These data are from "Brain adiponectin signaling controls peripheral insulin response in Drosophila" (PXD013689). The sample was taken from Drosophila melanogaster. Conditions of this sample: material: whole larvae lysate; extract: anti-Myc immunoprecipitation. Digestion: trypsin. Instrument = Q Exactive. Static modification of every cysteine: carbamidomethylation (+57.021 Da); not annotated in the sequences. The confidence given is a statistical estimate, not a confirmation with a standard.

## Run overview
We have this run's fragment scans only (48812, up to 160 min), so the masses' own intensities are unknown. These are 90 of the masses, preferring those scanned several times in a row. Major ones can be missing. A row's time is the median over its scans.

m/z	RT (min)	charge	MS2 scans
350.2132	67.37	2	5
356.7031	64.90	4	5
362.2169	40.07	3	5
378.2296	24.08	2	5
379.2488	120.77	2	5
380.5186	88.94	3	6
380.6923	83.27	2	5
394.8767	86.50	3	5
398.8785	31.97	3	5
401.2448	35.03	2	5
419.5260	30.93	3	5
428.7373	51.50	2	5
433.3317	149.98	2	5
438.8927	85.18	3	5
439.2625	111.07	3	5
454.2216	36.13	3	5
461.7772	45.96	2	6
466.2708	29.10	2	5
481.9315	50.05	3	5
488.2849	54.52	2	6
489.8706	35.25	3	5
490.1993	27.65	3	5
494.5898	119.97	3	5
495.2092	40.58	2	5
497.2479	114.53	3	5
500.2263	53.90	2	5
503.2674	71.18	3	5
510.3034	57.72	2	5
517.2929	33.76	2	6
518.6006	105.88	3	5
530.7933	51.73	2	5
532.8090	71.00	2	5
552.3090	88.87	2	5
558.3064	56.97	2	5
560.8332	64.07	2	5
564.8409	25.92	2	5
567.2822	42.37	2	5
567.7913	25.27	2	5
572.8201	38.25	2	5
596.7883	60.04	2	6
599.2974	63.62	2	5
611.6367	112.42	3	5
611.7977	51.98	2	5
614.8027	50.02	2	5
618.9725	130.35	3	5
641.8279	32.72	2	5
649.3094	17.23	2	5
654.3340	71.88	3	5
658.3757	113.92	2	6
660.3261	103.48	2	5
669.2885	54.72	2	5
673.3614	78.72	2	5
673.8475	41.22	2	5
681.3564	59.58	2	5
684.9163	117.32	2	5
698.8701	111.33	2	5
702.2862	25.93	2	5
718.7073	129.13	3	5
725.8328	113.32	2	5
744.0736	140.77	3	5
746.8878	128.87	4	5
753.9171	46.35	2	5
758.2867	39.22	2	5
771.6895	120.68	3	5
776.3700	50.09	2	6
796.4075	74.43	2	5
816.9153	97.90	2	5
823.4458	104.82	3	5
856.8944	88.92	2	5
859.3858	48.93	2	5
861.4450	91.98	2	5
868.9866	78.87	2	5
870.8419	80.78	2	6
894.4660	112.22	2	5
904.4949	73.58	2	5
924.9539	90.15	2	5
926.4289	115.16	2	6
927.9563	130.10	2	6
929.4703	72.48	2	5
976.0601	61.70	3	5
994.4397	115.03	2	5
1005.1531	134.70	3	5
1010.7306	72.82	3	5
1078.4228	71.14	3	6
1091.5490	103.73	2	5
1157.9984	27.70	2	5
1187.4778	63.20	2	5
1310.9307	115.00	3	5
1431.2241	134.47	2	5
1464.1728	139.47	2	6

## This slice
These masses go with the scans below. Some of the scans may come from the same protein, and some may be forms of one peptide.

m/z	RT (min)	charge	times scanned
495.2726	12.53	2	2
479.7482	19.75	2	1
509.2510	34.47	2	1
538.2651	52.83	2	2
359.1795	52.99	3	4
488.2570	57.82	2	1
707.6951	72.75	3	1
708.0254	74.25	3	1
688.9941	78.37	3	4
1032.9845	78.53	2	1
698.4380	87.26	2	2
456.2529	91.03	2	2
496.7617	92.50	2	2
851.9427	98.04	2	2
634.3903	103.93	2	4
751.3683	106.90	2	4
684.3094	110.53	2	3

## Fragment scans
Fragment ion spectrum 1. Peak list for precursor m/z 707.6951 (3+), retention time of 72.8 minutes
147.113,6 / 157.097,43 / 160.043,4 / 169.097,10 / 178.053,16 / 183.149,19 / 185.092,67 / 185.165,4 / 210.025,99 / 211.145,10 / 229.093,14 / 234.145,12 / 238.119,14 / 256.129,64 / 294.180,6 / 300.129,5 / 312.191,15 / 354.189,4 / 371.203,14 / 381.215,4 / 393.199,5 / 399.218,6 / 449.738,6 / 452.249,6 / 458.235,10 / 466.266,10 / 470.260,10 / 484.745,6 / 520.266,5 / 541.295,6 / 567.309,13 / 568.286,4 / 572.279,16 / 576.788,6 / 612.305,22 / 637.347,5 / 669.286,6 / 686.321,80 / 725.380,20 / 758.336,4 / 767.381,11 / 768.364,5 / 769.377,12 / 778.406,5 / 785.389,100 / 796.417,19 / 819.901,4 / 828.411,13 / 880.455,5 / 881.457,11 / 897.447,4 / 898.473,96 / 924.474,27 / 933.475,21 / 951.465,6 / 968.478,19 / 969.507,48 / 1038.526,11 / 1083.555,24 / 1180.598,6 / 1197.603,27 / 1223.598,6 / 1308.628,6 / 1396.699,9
Identified fragments:
| m/z | ion |
|---|---|
| 147.113 | y1 |
| 234.145 | y2 |
| 371.203 | y3 |
| 458.235 | y4 |
| 572.279 | y5 |
| 686.321 | y6 |
| 785.389 | y7 |
| 393.199 | y7^2 |
| 898.473 | y8 |
| 449.738 | y8^2 |
| 969.507 | y9 |
| 1083.555 | y10 |
| 1197.603 | y11 |
| 1396.699 | y13 |
| 828.411 | y16^2 |
| 933.475 | y18^2 |
| 185.092 | b2 |
| 256.129 | b3 |
| 466.266 | b5 |
| 567.309 | b6 |
| 725.380 | b8 |
| 796.417 | b9 |
| 924.474 | b10 |
| 1038.526 | b11 |
| 1223.598 | b13 |
| 669.286 | y6-17 |
| 767.381 | y7-18 |
| 768.364 | y7-17 |
| 880.455 | y8-18 |
| 881.457 | y8-17 |
| 1308.628 | y12-17 |
| 769.377 | y15-17^2 |
| 819.901 | y16-17^2 |
| 238.119 | b3-18 |
| 778.406 | b9-18 |
| 157.097 | a2 |
| 169.097 | int. PA |
| 183.149 | int. PL-28 |
| 211.145 | int. PL |
| 229.093 | int. NN |
| 294.180 | int. PLT-18 |
| 300.129 | int. NNA |
| 312.191 | int. PLT |
| 470.260 | int. PLTSA |
| 541.295 | int. PLTSAA |
Assignment: SPAPLTSAAQNNALVNNSHSK
Certainty: 0.98
Protein: AP-2 complex subunit alpha (AP-2alpha, P91926)

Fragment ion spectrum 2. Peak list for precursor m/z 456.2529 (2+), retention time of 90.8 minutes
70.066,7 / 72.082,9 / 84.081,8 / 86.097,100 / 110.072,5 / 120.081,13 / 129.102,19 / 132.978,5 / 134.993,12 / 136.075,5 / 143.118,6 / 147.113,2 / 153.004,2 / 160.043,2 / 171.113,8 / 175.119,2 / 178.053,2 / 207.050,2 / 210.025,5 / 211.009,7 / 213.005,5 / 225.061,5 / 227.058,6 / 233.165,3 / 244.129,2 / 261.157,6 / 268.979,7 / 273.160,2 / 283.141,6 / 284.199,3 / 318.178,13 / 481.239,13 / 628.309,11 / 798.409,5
Identified fragments:
| m/z | ion |
|---|---|
| 147.113 | y1 |
| 261.157 | y2 |
| 318.178 | y3 |
| 481.239 | y4 |
| 628.309 | y5 |
| 798.409 | y7 |
| 171.113 | b2 |
| 284.199 | b3 |
| 129.102 | y1-18 |
| 244.129 | y2-17 |
| 143.118 | a2 |
| 84.081 | imm K-17 |
| 86.097 | imm L/I |
| 120.081 | imm F |
| 136.075 | imm Y |
Assignment: LGLFYGNK
Certainty: 0.99
Protein: AP-2 complex subunit alpha (AP-2alpha, P91926)

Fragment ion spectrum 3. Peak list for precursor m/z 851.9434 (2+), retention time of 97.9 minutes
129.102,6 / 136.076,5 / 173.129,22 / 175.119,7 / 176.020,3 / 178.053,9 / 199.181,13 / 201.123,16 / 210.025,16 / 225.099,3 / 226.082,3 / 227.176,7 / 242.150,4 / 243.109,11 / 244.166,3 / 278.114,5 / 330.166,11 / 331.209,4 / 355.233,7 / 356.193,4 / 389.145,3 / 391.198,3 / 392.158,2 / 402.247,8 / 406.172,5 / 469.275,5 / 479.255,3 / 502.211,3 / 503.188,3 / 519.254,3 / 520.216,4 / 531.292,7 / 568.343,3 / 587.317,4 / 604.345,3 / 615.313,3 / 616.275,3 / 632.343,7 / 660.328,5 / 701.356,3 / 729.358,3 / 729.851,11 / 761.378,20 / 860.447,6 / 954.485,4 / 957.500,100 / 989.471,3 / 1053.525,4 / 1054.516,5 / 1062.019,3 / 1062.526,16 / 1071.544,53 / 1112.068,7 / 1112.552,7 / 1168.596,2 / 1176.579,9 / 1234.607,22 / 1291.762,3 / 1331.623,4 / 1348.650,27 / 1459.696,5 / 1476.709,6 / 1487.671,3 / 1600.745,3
Identified fragments:
| m/z | ion |
|---|---|
| 175.119 | y1 |
| 331.209 | y3 |
| 402.247 | y4 |
| 531.292 | y5 |
| 660.328 | y6 |
| 761.378 | y7 |
| 860.447 | y8 |
| 957.500 | y9 |
| 479.255 | y9^2 |
| 1071.544 | y10 |
| 1234.607 | y11 |
| 1348.650 | y12 |
| 1476.709 | y13 |
| 227.176 | b2 |
| 355.233 | b3 |
| 469.275 | b4 |
| 632.343 | b5 |
| 1053.525 | y10-18 |
| 1054.516 | y10-17 |
| 1331.623 | y12-17 |
| 729.851 | y13-18^2 |
| 615.313 | b5-17 |
| 729.358 | b6-17 |
| 199.181 | a2 |
| 604.345 | a5 |
| 173.129 | int. VT-28 |
| 201.123 | int. VT |
| 242.150 | int. LQ |
| 243.109 | int. QN |
| 278.114 | int. NY |
| 330.166 | int. VTE |
| 356.193 | int. LQN |
| 392.158 | int. NYN |
| 406.172 | int. QNY |
| 519.254 | int. LQNY |
| 520.216 | int. QNYN |
| 136.076 | imm Y |
Assignment: LLQNYNPVTEEAGVR
Certainty: 0.99
Protein: AP-2 complex subunit alpha (AP-2alpha, P91926)

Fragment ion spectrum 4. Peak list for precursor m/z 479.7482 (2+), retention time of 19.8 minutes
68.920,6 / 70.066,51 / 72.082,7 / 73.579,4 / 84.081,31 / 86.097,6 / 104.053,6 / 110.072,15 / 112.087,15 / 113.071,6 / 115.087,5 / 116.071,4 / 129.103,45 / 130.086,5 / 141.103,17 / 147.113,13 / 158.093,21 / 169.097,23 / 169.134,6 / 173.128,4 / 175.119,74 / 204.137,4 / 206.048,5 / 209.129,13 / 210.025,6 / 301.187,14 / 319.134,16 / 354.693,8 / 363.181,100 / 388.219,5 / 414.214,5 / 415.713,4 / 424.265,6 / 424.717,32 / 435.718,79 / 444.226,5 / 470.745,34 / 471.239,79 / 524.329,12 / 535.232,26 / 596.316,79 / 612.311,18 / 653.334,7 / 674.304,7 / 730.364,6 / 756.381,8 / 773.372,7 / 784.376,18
Identified fragments:
| m/z | ion |
|---|---|
| 175.119 | y1 |
| 363.181 | y3 |
| 535.232 | y5 |
| 444.226 | y8^2 |
| 169.097 | b2 |
| 424.265 | b4 |
| 596.316 | b6 |
| 653.334 | b7 |
| 784.376 | b8 |
| 158.093 | y1-17 |
| 674.304 | y6-17 |
| 773.372 | y7-17 |
| 435.718 | y8-17^2 |
| 141.103 | a2 |
| 756.381 | a8 |
| 470.745 | precursor-18^2 |
| 471.239 | precursor-17^2 |
| 70.066 | imm P |
| 72.082 | imm V |
| 104.053 | imm M |
| 112.087 | imm R-17 |
Assignment: APVRGDGMR
Certainty: 0.99
Protein: AP-2 complex subunit alpha (AP-2alpha, P91926)

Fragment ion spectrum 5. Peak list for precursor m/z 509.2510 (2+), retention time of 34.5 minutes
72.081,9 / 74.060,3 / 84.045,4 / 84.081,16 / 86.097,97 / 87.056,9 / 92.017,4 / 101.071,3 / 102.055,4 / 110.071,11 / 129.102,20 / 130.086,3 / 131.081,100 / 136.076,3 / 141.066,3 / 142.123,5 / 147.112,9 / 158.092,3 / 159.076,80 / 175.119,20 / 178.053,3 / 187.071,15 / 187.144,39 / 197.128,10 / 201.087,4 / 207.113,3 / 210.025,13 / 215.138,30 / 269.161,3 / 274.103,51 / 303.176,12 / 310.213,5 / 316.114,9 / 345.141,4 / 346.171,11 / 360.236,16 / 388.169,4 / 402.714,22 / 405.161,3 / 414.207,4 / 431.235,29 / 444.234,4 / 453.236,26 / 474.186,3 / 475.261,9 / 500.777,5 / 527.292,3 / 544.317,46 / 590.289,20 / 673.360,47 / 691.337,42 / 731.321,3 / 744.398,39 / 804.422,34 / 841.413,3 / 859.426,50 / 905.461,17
Identified fragments:
| m/z | ion |
|---|---|
| 175.119 | y1 |
| 303.176 | y2 |
| 431.235 | y3 |
| 544.317 | y4 |
| 673.360 | y5 |
| 744.398 | y6 |
| 859.426 | y7 |
| 159.076 | b2 |
| 274.103 | b3 |
| 345.141 | b4 |
| 474.186 | b5 |
| 158.092 | y1-17 |
| 414.207 | y3-17 |
| 527.292 | y4-17 |
| 841.413 | y7-18 |
| 141.066 | b2-18 |
| 131.081 | a2 |
| 187.071 | int. AD |
| 201.087 | int. AE |
| 316.114 | int. DAE |
| 84.045 | imm E-18 |
| 86.097 | imm L/I |
| 101.071 | imm Q |
| 102.055 | imm E |
Assignment: SADAELQQR
Certainty: 0.99
Protein: AP-2 complex subunit alpha (AP-2alpha, P91926)

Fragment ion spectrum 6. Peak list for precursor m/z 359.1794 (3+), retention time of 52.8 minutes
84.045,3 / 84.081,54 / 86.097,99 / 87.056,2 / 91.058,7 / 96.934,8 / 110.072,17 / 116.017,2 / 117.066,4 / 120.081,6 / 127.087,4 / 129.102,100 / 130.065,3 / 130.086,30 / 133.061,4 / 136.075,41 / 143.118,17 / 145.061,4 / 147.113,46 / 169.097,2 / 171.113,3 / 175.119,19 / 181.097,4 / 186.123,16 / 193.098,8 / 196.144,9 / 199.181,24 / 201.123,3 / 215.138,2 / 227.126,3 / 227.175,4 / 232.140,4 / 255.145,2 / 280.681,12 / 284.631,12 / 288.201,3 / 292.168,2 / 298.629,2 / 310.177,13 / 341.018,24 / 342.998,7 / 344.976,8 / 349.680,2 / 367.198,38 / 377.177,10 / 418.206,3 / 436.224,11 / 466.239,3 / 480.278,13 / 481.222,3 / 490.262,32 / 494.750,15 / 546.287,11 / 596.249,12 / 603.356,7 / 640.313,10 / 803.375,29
Identified fragments:
| m/z | ion |
|---|---|
| 147.113 | y1 |
| 310.177 | y2 |
| 367.198 | y3 |
| 480.278 | y4 |
| 640.313 | y5 |
| 803.375 | y6 |
| 466.239 | y7^2 |
| 494.750 | y8^2 |
| 145.061 | b2 |
| 436.224 | b4 |
| 596.249 | b5 |
| 298.629 | b5^2 |
| 129.102 | y1-18 |
| 130.086 | y1-17 |
| 292.168 | y2-18 |
| 255.145 | b3-18 |
| 418.206 | b4-18 |
| 117.066 | a2 |
| 143.118 | int. LG-28 |
| 171.113 | int. LG |
| 186.123 | int. GK |
| 84.081 | imm K-17 |
| 86.097 | imm L/I |
| 136.075 | imm Y |
Assignment: SGKYCLGYK
Certainty: 0.99
Protein: Large ribosomal subunit protein eL30 (B5RIJ9)

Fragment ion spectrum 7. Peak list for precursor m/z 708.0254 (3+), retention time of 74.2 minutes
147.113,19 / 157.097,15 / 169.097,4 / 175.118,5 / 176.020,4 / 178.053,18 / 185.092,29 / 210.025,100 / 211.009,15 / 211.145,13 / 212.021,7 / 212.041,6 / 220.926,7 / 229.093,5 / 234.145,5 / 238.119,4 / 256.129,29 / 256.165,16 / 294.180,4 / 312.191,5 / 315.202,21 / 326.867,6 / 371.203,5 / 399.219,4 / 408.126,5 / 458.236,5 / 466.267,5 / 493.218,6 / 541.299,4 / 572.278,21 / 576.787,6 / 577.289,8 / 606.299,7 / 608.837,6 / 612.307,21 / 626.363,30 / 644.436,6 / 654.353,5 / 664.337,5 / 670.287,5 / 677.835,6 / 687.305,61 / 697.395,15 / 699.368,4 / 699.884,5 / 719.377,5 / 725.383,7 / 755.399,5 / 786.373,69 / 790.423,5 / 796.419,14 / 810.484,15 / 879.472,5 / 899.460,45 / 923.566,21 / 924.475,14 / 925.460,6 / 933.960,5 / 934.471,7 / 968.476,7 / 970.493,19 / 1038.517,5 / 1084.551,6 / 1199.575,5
Relative to scan 1, the neutral mass is about 0.99 Da heavier. Shared peaks include scan 1's b9, b10, b11, y1, y2, y3, y4 and y5. Moved by the same mass, divided by the ion's charge: that scan's y6 to 687.305, y7 to 786.373, y8 to 899.460, y9 to 970.493, y18^2 to 933.960.
Identified fragments:
| m/z | ion |
|---|---|
| 147.113 | y1 |
| 234.145 | y2 |
| 371.203 | y3 |
| 458.236 | y4 |
| 572.278 | y5 |
| 687.305 | y6 |
| 786.373 | y7 |
| 899.460 | y8 |
| 970.493 | y9 |
| 933.960 | y18^2 |
| 185.092 | b2 |
| 256.129 | b3 |
| 466.267 | b5 |
| 725.383 | b8 |
| 796.419 | b9 |
| 924.475 | b10 |
| 1038.517 | b11 |
| 925.460 | y18-17^2 |
| 238.119 | b3-18 |
| 157.097 | a2 |
| 169.097 | int. PA |
| 211.145 | int. PL |
| 229.093 | int. NN |
| 294.180 | int. PLT-18 |
| 312.191 | int. PLT |
| 541.299 | int. PLTSAA |
Assignment: SPAPLTSAAQNNALVN[Deamidated]NSHSK
Certainty: 0.95
Protein: AP-2 complex subunit alpha (AP-2alpha, P91926)

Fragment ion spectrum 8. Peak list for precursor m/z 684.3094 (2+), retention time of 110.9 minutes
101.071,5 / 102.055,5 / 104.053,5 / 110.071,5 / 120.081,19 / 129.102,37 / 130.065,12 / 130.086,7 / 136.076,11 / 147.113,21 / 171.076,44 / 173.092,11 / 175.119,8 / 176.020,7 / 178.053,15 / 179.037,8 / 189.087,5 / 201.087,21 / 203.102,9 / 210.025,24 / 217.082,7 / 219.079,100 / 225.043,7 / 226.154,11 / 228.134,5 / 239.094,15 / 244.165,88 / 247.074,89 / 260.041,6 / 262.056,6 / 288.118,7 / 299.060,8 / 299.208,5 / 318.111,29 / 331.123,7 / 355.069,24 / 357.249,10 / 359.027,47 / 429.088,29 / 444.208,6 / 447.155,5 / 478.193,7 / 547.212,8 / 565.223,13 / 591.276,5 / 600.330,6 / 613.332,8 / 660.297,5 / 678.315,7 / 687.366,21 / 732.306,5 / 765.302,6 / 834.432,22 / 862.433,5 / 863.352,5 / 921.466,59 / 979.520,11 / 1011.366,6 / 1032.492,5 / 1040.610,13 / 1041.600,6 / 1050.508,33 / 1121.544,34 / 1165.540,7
Identified fragments:
| m/z | ion |
|---|---|
| 147.113 | y1 |
| 244.165 | y2 |
| 357.249 | y3 |
| 600.330 | y5 |
| 687.366 | y6 |
| 834.432 | y7 |
| 921.466 | y8 |
| 1050.508 | y9 |
| 1121.544 | y10 |
| 247.074 | b2 |
| 318.111 | b3 |
| 447.155 | b4 |
| 1011.366 | b9 |
| 129.102 | y1-18 |
| 130.086 | y1-17 |
| 226.154 | y2-18 |
| 1032.492 | y9-18 |
| 219.079 | a2 |
| 173.092 | int. AE-28 |
| 189.087 | int. ES-28 |
| 201.087 | int. AE |
| 217.082 | int. ES |
| 288.118 | int. AES |
| 331.123 | int. SNE |
| 444.208 | int. SNEI |
| 478.193 | int. FSNE |
| 102.055 | imm E |
| 104.053 | imm M |
| 120.081 | imm F |
Assignment: DMAESFSNEIPK
Certainty: 0.99
Protein: AP-2 complex subunit alpha (AP-2alpha, P91926)

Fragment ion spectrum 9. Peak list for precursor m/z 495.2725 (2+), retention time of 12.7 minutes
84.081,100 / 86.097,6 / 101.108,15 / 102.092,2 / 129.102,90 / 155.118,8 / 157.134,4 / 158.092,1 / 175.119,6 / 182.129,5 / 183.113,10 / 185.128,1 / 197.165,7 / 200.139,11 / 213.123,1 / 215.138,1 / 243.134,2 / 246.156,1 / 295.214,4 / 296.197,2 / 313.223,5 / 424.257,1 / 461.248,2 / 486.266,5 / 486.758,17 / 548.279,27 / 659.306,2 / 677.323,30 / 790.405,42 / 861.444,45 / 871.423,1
Identified fragments:
| m/z | ion |
|---|---|
| 175.119 | y1 |
| 246.156 | y2 |
| 461.248 | y4 |
| 548.279 | y5 |
| 677.323 | y6 |
| 790.405 | y7 |
| 861.444 | y8 |
| 200.139 | b2 |
| 313.223 | b3 |
| 158.092 | y1-17 |
| 659.306 | y6-18 |
| 182.129 | b2-18 |
| 183.113 | b2-17 |
| 295.214 | b3-18 |
| 296.197 | b3-17 |
| 424.257 | b4-18 |
| 213.123 | b4-17^2 |
| 101.108 | a1 |
| 486.266 | precursor-18^2 |
| 486.758 | precursor-17^2 |
| 157.134 | int. AL-28 |
| 185.128 | int. AL |
| 215.138 | int. LE-28 |
| 243.134 | int. LE |
| 84.081 | imm K-17 |
| 86.097 | imm L/I |
Assignment: KALESTNAR
Certainty: 0.99
Protein: Large ribosomal subunit protein eL30 (B5RIJ9)

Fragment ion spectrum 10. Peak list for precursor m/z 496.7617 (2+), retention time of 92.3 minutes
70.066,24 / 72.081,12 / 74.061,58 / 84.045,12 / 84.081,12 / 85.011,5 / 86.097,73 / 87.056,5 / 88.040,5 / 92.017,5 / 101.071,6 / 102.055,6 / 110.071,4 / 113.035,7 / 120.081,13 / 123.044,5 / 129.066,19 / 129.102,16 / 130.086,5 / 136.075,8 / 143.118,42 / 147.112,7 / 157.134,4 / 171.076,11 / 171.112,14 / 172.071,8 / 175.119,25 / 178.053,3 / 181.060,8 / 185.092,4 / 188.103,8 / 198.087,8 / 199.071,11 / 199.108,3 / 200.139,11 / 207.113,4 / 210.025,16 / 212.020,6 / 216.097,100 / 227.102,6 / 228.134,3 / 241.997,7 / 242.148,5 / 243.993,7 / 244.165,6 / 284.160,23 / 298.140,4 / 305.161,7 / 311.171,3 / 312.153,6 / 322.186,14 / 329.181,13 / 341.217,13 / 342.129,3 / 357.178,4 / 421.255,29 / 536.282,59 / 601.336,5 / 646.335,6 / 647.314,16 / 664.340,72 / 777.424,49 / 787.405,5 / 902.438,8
Identified fragments:
| m/z | ion |
|---|---|
| 175.119 | y1 |
| 322.186 | y2 |
| 421.255 | y3 |
| 536.282 | y4 |
| 664.340 | y5 |
| 777.424 | y6 |
| 216.097 | b2 |
| 329.181 | b3 |
| 305.161 | y2-17 |
| 646.335 | y5-18 |
| 647.314 | y5-17 |
| 198.087 | b2-18 |
| 199.071 | b2-17 |
| 311.171 | b3-18 |
| 312.153 | b3-17 |
| 74.061 | a1 |
| 188.103 | a2 |
| 200.139 | int. NI-28 |
| 228.134 | int. NI |
| 242.148 | int. IQ |
| 357.178 | int. IQD |
| 72.081 | imm V |
| 84.045 | imm Q-17 |
| 86.097 | imm L/I |
| 87.056 | imm N |
| 88.040 | imm D |
| 101.071 | imm Q |
| 120.081 | imm F |
Assignment: TNIQDVFR
Certainty: 0.99
Protein: AP-2 complex subunit alpha (AP-2alpha, P91926)

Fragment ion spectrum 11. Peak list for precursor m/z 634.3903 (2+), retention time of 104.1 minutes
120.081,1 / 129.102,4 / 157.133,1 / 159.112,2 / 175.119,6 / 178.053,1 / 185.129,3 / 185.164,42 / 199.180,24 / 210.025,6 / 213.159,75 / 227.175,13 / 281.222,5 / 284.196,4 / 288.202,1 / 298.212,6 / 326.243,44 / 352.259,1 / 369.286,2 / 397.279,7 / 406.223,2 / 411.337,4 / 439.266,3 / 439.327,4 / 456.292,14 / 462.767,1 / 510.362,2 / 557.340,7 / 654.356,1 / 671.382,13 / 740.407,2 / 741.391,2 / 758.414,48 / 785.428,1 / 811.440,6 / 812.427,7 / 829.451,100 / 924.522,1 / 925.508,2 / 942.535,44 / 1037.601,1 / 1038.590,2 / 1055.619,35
Identified fragments:
| m/z | ion |
|---|---|
| 175.119 | y1 |
| 288.202 | y2 |
| 456.292 | y4 |
| 557.340 | y5 |
| 671.382 | y6 |
| 758.414 | y7 |
| 829.451 | y8 |
| 942.535 | y9 |
| 1055.619 | y10 |
| 213.159 | b2 |
| 326.243 | b3 |
| 439.327 | b4 |
| 510.362 | b5 |
| 439.266 | y4-17 |
| 654.356 | y6-17 |
| 740.407 | y7-18 |
| 741.391 | y7-17 |
| 811.440 | y8-18 |
| 812.427 | y8-17 |
| 406.223 | y8-18^2 |
| 924.522 | y9-18 |
| 925.508 | y9-17 |
| 462.767 | y9-18^2 |
| 1037.601 | y10-18 |
| 1038.590 | y10-17 |
| 185.164 | a2 |
| 157.133 | int. IA-28 |
| 185.129 | int. IA |
| 199.180 | int. LI-28 |
| 227.175 | int. LI |
| 298.212 | int. LIA |
| 397.279 | int. VLIA |
Assignment: LVLIASNTPALR
Certainty: 0.99
Protein: Large ribosomal subunit protein eL30 (B5RIJ9)

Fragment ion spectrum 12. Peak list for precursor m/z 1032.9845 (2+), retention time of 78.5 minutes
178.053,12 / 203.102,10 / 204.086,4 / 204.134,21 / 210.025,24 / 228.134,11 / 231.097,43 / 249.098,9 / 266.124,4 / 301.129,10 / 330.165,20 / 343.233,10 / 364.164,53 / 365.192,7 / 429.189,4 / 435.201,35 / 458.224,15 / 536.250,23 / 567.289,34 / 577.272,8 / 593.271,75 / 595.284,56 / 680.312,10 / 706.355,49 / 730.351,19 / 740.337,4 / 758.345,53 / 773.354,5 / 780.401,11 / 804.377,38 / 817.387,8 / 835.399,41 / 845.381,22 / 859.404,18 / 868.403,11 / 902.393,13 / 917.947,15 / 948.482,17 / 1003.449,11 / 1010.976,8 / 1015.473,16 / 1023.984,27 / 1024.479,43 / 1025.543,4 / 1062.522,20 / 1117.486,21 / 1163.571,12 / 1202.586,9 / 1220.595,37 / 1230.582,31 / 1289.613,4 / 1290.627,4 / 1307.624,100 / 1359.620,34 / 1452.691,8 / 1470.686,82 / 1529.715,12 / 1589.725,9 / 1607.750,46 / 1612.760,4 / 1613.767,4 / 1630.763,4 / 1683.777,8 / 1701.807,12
Identified fragments:
| m/z | ion |
|---|---|
| 204.134 | y2 |
| 364.164 | y3 |
| 435.201 | y4 |
| 536.250 | y5 |
| 593.271 | y6 |
| 706.355 | y7 |
| 835.399 | y8 |
| 948.482 | y9 |
| 1062.522 | y10 |
| 1163.571 | y11 |
| 1220.595 | y12 |
| 1307.624 | y13 |
| 1470.686 | y14 |
| 1607.750 | y15 |
| 804.377 | y15^2 |
| 868.403 | y16^2 |
| 917.947 | y17^2 |
| 231.097 | b2 |
| 330.165 | b3 |
| 458.224 | b4 |
| 595.284 | b5 |
| 758.345 | b6 |
| 845.381 | b7 |
| 902.393 | b8 |
| 1003.449 | b9 |
| 1117.486 | b10 |
| 1230.582 | b11 |
| 1359.620 | b12 |
| 680.312 | b12^2 |
| 1529.715 | b14 |
| 1630.763 | b15 |
| 1701.807 | b16 |
| 817.387 | y8-18 |
| 1202.586 | y12-18 |
| 1289.613 | y13-18 |
| 1452.691 | y14-18 |
| 1589.725 | y15-18 |
| 859.404 | y16-18^2 |
| 577.272 | b5-18 |
| 740.337 | b6-18 |
| 1612.760 | b15-18 |
| 1683.777 | b16-18 |
| 203.102 | a2 |
| 567.289 | a5 |
| 730.351 | a6 |
| 1023.984 | precursor-18^2 |
| 1024.479 | precursor-17^2 |
| 228.134 | int. VQ |
| 266.124 | int. QH |
| 301.129 | int. HY |
| 365.192 | int. VQH |
| 429.189 | int. QHY |
| 1290.627 | y13-18 M+1 |
| 1613.767 | b15-18 M+1 |
Assignment: TEVQHYSGTNIELGTACGK
Certainty: 0.99
Protein: Large ribosomal subunit protein eL30 (B5RIJ9)

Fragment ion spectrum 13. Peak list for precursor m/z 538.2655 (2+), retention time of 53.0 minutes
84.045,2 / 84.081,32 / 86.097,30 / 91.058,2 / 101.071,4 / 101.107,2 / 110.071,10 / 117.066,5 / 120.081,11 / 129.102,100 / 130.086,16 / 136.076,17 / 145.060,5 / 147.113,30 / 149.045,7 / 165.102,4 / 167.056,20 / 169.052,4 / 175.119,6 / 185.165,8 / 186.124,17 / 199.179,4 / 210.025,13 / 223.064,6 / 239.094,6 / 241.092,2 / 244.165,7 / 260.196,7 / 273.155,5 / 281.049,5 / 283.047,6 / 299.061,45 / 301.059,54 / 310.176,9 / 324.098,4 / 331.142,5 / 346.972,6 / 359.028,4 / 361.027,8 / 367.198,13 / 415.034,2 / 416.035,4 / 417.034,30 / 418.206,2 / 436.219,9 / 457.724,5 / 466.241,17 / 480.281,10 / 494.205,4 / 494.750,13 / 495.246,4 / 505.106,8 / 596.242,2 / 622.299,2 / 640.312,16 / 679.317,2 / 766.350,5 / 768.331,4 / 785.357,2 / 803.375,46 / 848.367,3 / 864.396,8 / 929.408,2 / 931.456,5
The same neutral mass as scan 6, in a different charge state and at about the same time. Shared peaks include that scan's y1, y2, y3, y4, y5, y6, y7^2 and y8^2.
Identified fragments:
| m/z | ion |
|---|---|
| 147.113 | y1 |
| 310.176 | y2 |
| 367.198 | y3 |
| 480.281 | y4 |
| 640.312 | y5 |
| 803.375 | y6 |
| 466.241 | y7^2 |
| 494.750 | y8^2 |
| 145.060 | b2 |
| 273.155 | b3 |
| 436.219 | b4 |
| 766.350 | b7 |
| 129.102 | y1-18 |
| 130.086 | y1-17 |
| 457.724 | y7-17^2 |
| 418.206 | b4-18 |
| 117.066 | a2 |
| 331.142 | int. CLG |
| 494.205 | int. YCLG |
| 84.081 | imm K-17 |
| 86.097 | imm L/I |
| 101.107 | imm K |
| 136.076 | imm Y |
Assignment: SGKYCLGYK
Certainty: 0.99
Protein: Large ribosomal subunit protein eL30 (B5RIJ9)

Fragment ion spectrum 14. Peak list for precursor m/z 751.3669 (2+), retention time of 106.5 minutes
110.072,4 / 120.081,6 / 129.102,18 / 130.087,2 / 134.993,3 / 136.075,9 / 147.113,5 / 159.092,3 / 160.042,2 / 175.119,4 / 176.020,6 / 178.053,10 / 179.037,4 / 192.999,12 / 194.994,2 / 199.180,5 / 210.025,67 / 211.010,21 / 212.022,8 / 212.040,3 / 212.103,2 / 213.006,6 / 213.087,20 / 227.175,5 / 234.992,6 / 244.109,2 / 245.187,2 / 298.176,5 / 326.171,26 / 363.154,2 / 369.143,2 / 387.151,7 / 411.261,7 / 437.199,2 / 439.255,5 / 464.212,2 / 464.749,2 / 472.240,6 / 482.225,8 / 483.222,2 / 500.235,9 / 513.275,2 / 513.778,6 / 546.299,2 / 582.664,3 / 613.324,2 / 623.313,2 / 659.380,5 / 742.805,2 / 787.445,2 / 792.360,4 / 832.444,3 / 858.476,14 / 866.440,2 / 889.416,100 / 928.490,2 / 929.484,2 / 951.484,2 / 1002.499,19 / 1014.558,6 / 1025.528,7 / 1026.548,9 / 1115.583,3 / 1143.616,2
Identified fragments:
| m/z | ion |
|---|---|
| 175.119 | y1 |
| 792.360 | y7 |
| 889.416 | y8 |
| 1002.499 | y9 |
| 1115.583 | y10 |
| 387.151 | b4 |
| 500.235 | b5 |
| 613.324 | b6 |
| 369.143 | b4-18 |
| 482.225 | b5-18 |
| 472.240 | a5 |
| 212.103 | int. PGG |
| 326.171 | int. PDI |
| 439.255 | int. PDII |
| 159.092 | imm W |
Assignment: SSPDIIPGGEWTSR
Certainty: 0.90
Protein: AP-2 complex subunit alpha (AP-2alpha, P91926)

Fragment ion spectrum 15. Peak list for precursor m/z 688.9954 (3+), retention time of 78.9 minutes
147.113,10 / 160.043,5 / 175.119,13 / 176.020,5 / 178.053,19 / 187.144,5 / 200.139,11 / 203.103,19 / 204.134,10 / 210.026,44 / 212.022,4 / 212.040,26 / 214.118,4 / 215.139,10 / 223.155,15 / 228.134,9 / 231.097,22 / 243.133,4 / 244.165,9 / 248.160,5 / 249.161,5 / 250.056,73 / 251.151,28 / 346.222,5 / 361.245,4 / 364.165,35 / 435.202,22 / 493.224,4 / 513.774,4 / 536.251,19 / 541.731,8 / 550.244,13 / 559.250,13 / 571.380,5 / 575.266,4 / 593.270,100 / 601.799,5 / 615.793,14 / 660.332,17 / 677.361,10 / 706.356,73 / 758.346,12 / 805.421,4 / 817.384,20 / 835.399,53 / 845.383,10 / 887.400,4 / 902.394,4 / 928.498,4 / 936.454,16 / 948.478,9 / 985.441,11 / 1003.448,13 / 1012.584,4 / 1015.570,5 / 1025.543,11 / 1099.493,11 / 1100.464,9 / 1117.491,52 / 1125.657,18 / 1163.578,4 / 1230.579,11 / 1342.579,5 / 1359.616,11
The same neutral mass as scan 12, at another charge and at about the same time. Shared peaks include that scan's y3, y4, y5, y6, y7, y8, y9 and y11.
Identified fragments:
| m/z | ion |
|---|---|
| 147.113 | y1 |
| 204.134 | y2 |
| 364.165 | y3 |
| 435.202 | y4 |
| 536.251 | y5 |
| 593.270 | y6 |
| 706.356 | y7 |
| 835.399 | y8 |
| 948.478 | y9 |
| 1163.578 | y11 |
| 231.097 | b2 |
| 758.346 | b6 |
| 845.383 | b7 |
| 902.394 | b8 |
| 1003.448 | b9 |
| 1117.491 | b10 |
| 559.250 | b10^2 |
| 1230.579 | b11 |
| 615.793 | b11^2 |
| 1359.616 | b12 |
| 575.266 | y6-18 |
| 817.384 | y8-18 |
| 601.799 | y12-18^2 |
| 985.441 | b9-18 |
| 493.224 | b9-18^2 |
| 1100.464 | b10-17 |
| 550.244 | b10-18^2 |
| 1342.579 | b12-17 |
| 203.103 | a2 |
| 200.139 | int. VQ-28 |
| 215.139 | int. IE-28 |
| 228.134 | int. VQ |
| 243.133 | int. IE |
Assignment: TEVQHYSGTNIELGTACGK
Certainty: 0.99
Protein: Large ribosomal subunit protein eL30 (B5RIJ9)

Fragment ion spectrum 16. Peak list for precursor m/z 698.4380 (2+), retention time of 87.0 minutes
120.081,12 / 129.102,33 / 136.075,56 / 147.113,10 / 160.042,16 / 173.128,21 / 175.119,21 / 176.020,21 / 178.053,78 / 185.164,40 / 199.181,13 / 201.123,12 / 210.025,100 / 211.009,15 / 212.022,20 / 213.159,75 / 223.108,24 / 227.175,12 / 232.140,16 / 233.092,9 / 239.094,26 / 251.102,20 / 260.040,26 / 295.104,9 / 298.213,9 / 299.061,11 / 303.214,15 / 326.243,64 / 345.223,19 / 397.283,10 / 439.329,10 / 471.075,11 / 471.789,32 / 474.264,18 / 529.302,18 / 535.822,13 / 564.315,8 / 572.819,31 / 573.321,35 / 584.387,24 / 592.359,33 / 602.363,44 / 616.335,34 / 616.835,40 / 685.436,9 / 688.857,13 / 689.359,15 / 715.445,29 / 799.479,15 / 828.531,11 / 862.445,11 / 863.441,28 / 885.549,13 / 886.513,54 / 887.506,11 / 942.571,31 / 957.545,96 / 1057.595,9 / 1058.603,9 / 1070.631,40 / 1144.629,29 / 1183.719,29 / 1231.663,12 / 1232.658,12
Relative to scan 11, this peptide measures about 128.10 Da heavier. The peaks in common include that scan's b2, b3 and b4. Shifted by that mass: scan 11's y1 to 303.214 (y2 here), y4 to 584.387 (y5 here), y5 to 685.436 (y6 here), y6 to 799.479 (y7 here), y7 to 886.513 (y8 here).
Identified fragments:
| m/z | ion |
|---|---|
| 147.113 | y1 |
| 303.214 | y2 |
| 584.387 | y5 |
| 685.436 | y6 |
| 799.479 | y7 |
| 886.513 | y8 |
| 957.545 | y9 |
| 1070.631 | y10 |
| 535.822 | y10^2 |
| 1183.719 | y11 |
| 592.359 | y11^2 |
| 213.159 | b2 |
| 326.243 | b3 |
| 439.329 | b4 |
| 129.102 | y1-18 |
| 185.164 | a2 |
| 298.213 | int. LIA |
| 397.283 | int. VLIA |
Assignment: LVLIASNTPALRK
Certainty: 0.99
Protein: Large ribosomal subunit protein eL30 (B5RIJ9)
Further peaks fit a co-eluting peptide: YSSDGGLIKEIGR/2 at m/z 697.86, with y1 175.119, y2 232.140, b2 251.102, y3 345.223, y4 474.264, y5 602.363, y6 715.445, y7 828.531, y8 885.549, y9 942.571, y10 1057.595, y11 1144.629, y12 1231.663

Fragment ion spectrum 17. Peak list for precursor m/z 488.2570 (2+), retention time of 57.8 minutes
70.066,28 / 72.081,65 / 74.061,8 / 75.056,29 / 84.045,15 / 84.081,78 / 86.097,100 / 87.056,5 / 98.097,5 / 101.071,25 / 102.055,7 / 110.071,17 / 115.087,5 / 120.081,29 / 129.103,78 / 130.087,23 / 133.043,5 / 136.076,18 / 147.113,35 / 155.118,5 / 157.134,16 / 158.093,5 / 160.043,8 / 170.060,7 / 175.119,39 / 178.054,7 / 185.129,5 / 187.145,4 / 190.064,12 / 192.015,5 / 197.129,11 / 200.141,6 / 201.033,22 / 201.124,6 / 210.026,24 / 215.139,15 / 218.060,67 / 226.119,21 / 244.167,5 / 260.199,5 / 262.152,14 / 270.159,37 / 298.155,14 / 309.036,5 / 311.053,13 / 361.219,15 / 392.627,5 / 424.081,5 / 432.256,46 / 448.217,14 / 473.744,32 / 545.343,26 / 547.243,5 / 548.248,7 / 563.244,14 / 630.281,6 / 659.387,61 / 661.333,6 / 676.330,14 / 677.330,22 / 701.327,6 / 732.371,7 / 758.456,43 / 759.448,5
Identified fragments:
| m/z | ion |
|---|---|
| 175.119 | y1 |
| 262.152 | y2 |
| 361.219 | y3 |
| 432.256 | y4 |
| 545.343 | y5 |
| 659.387 | y6 |
| 758.456 | y7 |
| 218.060 | b2 |
| 158.093 | y1-17 |
| 190.064 | a2 |
| 72.081 | imm V |
| 86.097 | imm L/I |
| 87.056 | imm N |
| 133.043 | imm C(cam) |
Assignment: GCVNLAVSR
Certainty: 0.99
Protein: AP-2 complex subunit alpha (AP-2alpha, P91926)

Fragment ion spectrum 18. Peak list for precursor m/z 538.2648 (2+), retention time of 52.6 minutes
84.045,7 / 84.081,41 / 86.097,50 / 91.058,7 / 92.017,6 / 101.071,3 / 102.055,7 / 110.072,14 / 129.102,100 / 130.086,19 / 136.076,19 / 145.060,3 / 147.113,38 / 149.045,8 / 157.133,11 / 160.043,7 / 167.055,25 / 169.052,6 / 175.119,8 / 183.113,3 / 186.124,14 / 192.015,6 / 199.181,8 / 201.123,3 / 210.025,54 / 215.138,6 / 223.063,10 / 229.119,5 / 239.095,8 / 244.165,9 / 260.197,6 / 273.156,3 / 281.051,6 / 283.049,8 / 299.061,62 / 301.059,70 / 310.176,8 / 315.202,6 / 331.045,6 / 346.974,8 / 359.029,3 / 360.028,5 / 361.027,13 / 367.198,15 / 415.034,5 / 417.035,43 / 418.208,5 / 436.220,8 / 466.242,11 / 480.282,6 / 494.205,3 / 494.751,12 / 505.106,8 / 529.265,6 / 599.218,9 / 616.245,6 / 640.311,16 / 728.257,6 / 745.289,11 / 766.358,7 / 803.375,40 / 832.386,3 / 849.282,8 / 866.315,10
Same neutral mass as scan 6, at another charge and at about the same time. Shared peaks include that scan's y1, y2, y3, y4, y5, y6, y7^2 and y8^2.
Identified fragments:
| m/z | ion |
|---|---|
| 147.113 | y1 |
| 310.176 | y2 |
| 367.198 | y3 |
| 480.282 | y4 |
| 640.311 | y5 |
| 803.375 | y6 |
| 466.242 | y7^2 |
| 494.751 | y8^2 |
| 145.060 | b2 |
| 273.156 | b3 |
| 436.220 | b4 |
| 766.358 | b7 |
| 129.102 | y1-18 |
| 130.086 | y1-17 |
| 418.208 | b4-18 |
| 529.265 | precursor-18^2 |
| 494.205 | int. YCLG |
| 84.081 | imm K-17 |
| 86.097 | imm L/I |
| 136.076 | imm Y |
Assignment: SGKYCLGYK
Certainty: 0.99
Protein: Large ribosomal subunit protein eL30 (B5RIJ9)

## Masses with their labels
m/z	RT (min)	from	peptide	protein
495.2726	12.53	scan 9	KALESTNAR	Large ribosomal subunit protein eL30 (B5RIJ9)
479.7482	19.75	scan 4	APVRGDGMR	AP-2alpha
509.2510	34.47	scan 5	SADAELQQR	AP-2alpha
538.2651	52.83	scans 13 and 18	SGKYCLGYK	Large ribosomal subunit protein eL30 (B5RIJ9)
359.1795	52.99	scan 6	SGKYCLGYK	Large ribosomal subunit protein eL30 (B5RIJ9)
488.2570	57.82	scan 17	GCVNLAVSR	AP-2alpha
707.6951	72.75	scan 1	SPAPLTSAAQNNALVNNSHSK	AP-2alpha
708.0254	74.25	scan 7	SPAPLTSAAQNNALVN[Deamidated]NSHSK	AP-2alpha
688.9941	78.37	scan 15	TEVQHYSGTNIELGTACGK	Large ribosomal subunit protein eL30 (B5RIJ9)
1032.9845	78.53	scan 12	TEVQHYSGTNIELGTACGK	Large ribosomal subunit protein eL30 (B5RIJ9)
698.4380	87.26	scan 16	LVLIASNTPALRK	Large ribosomal subunit protein eL30 (B5RIJ9)
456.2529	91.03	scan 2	LGLFYGNK	AP-2alpha
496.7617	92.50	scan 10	TNIQDVFR	AP-2alpha
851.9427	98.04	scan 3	LLQNYNPVTEEAGVR	AP-2alpha
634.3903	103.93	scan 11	LVLIASNTPALR	Large ribosomal subunit protein eL30 (B5RIJ9)
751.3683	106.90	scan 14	SSPDIIPGGEWTSR	AP-2alpha
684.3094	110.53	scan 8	DMAESFSNEIPK	AP-2alpha

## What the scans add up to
- Scans 1, 2, 3, 4, 5, 7, 8, 10, 14 and 17: 9 peptides of AP-2 complex subunit alpha (AP-2alpha, P91926). These scans cover residues 2-10, 141-152, 177-190, 223-231, 263-277, 557-564, 571-579, 634-654 and 739-746 of its 940 residues.
- Scans 6, 9, 11, 12, 13, 15, 16 and 18: 5 peptides of Large ribosomal subunit protein eL30 (B5RIJ9). These scans cover residues 28-36, 43-51, 64-76 and 88-106 of its 130 residues.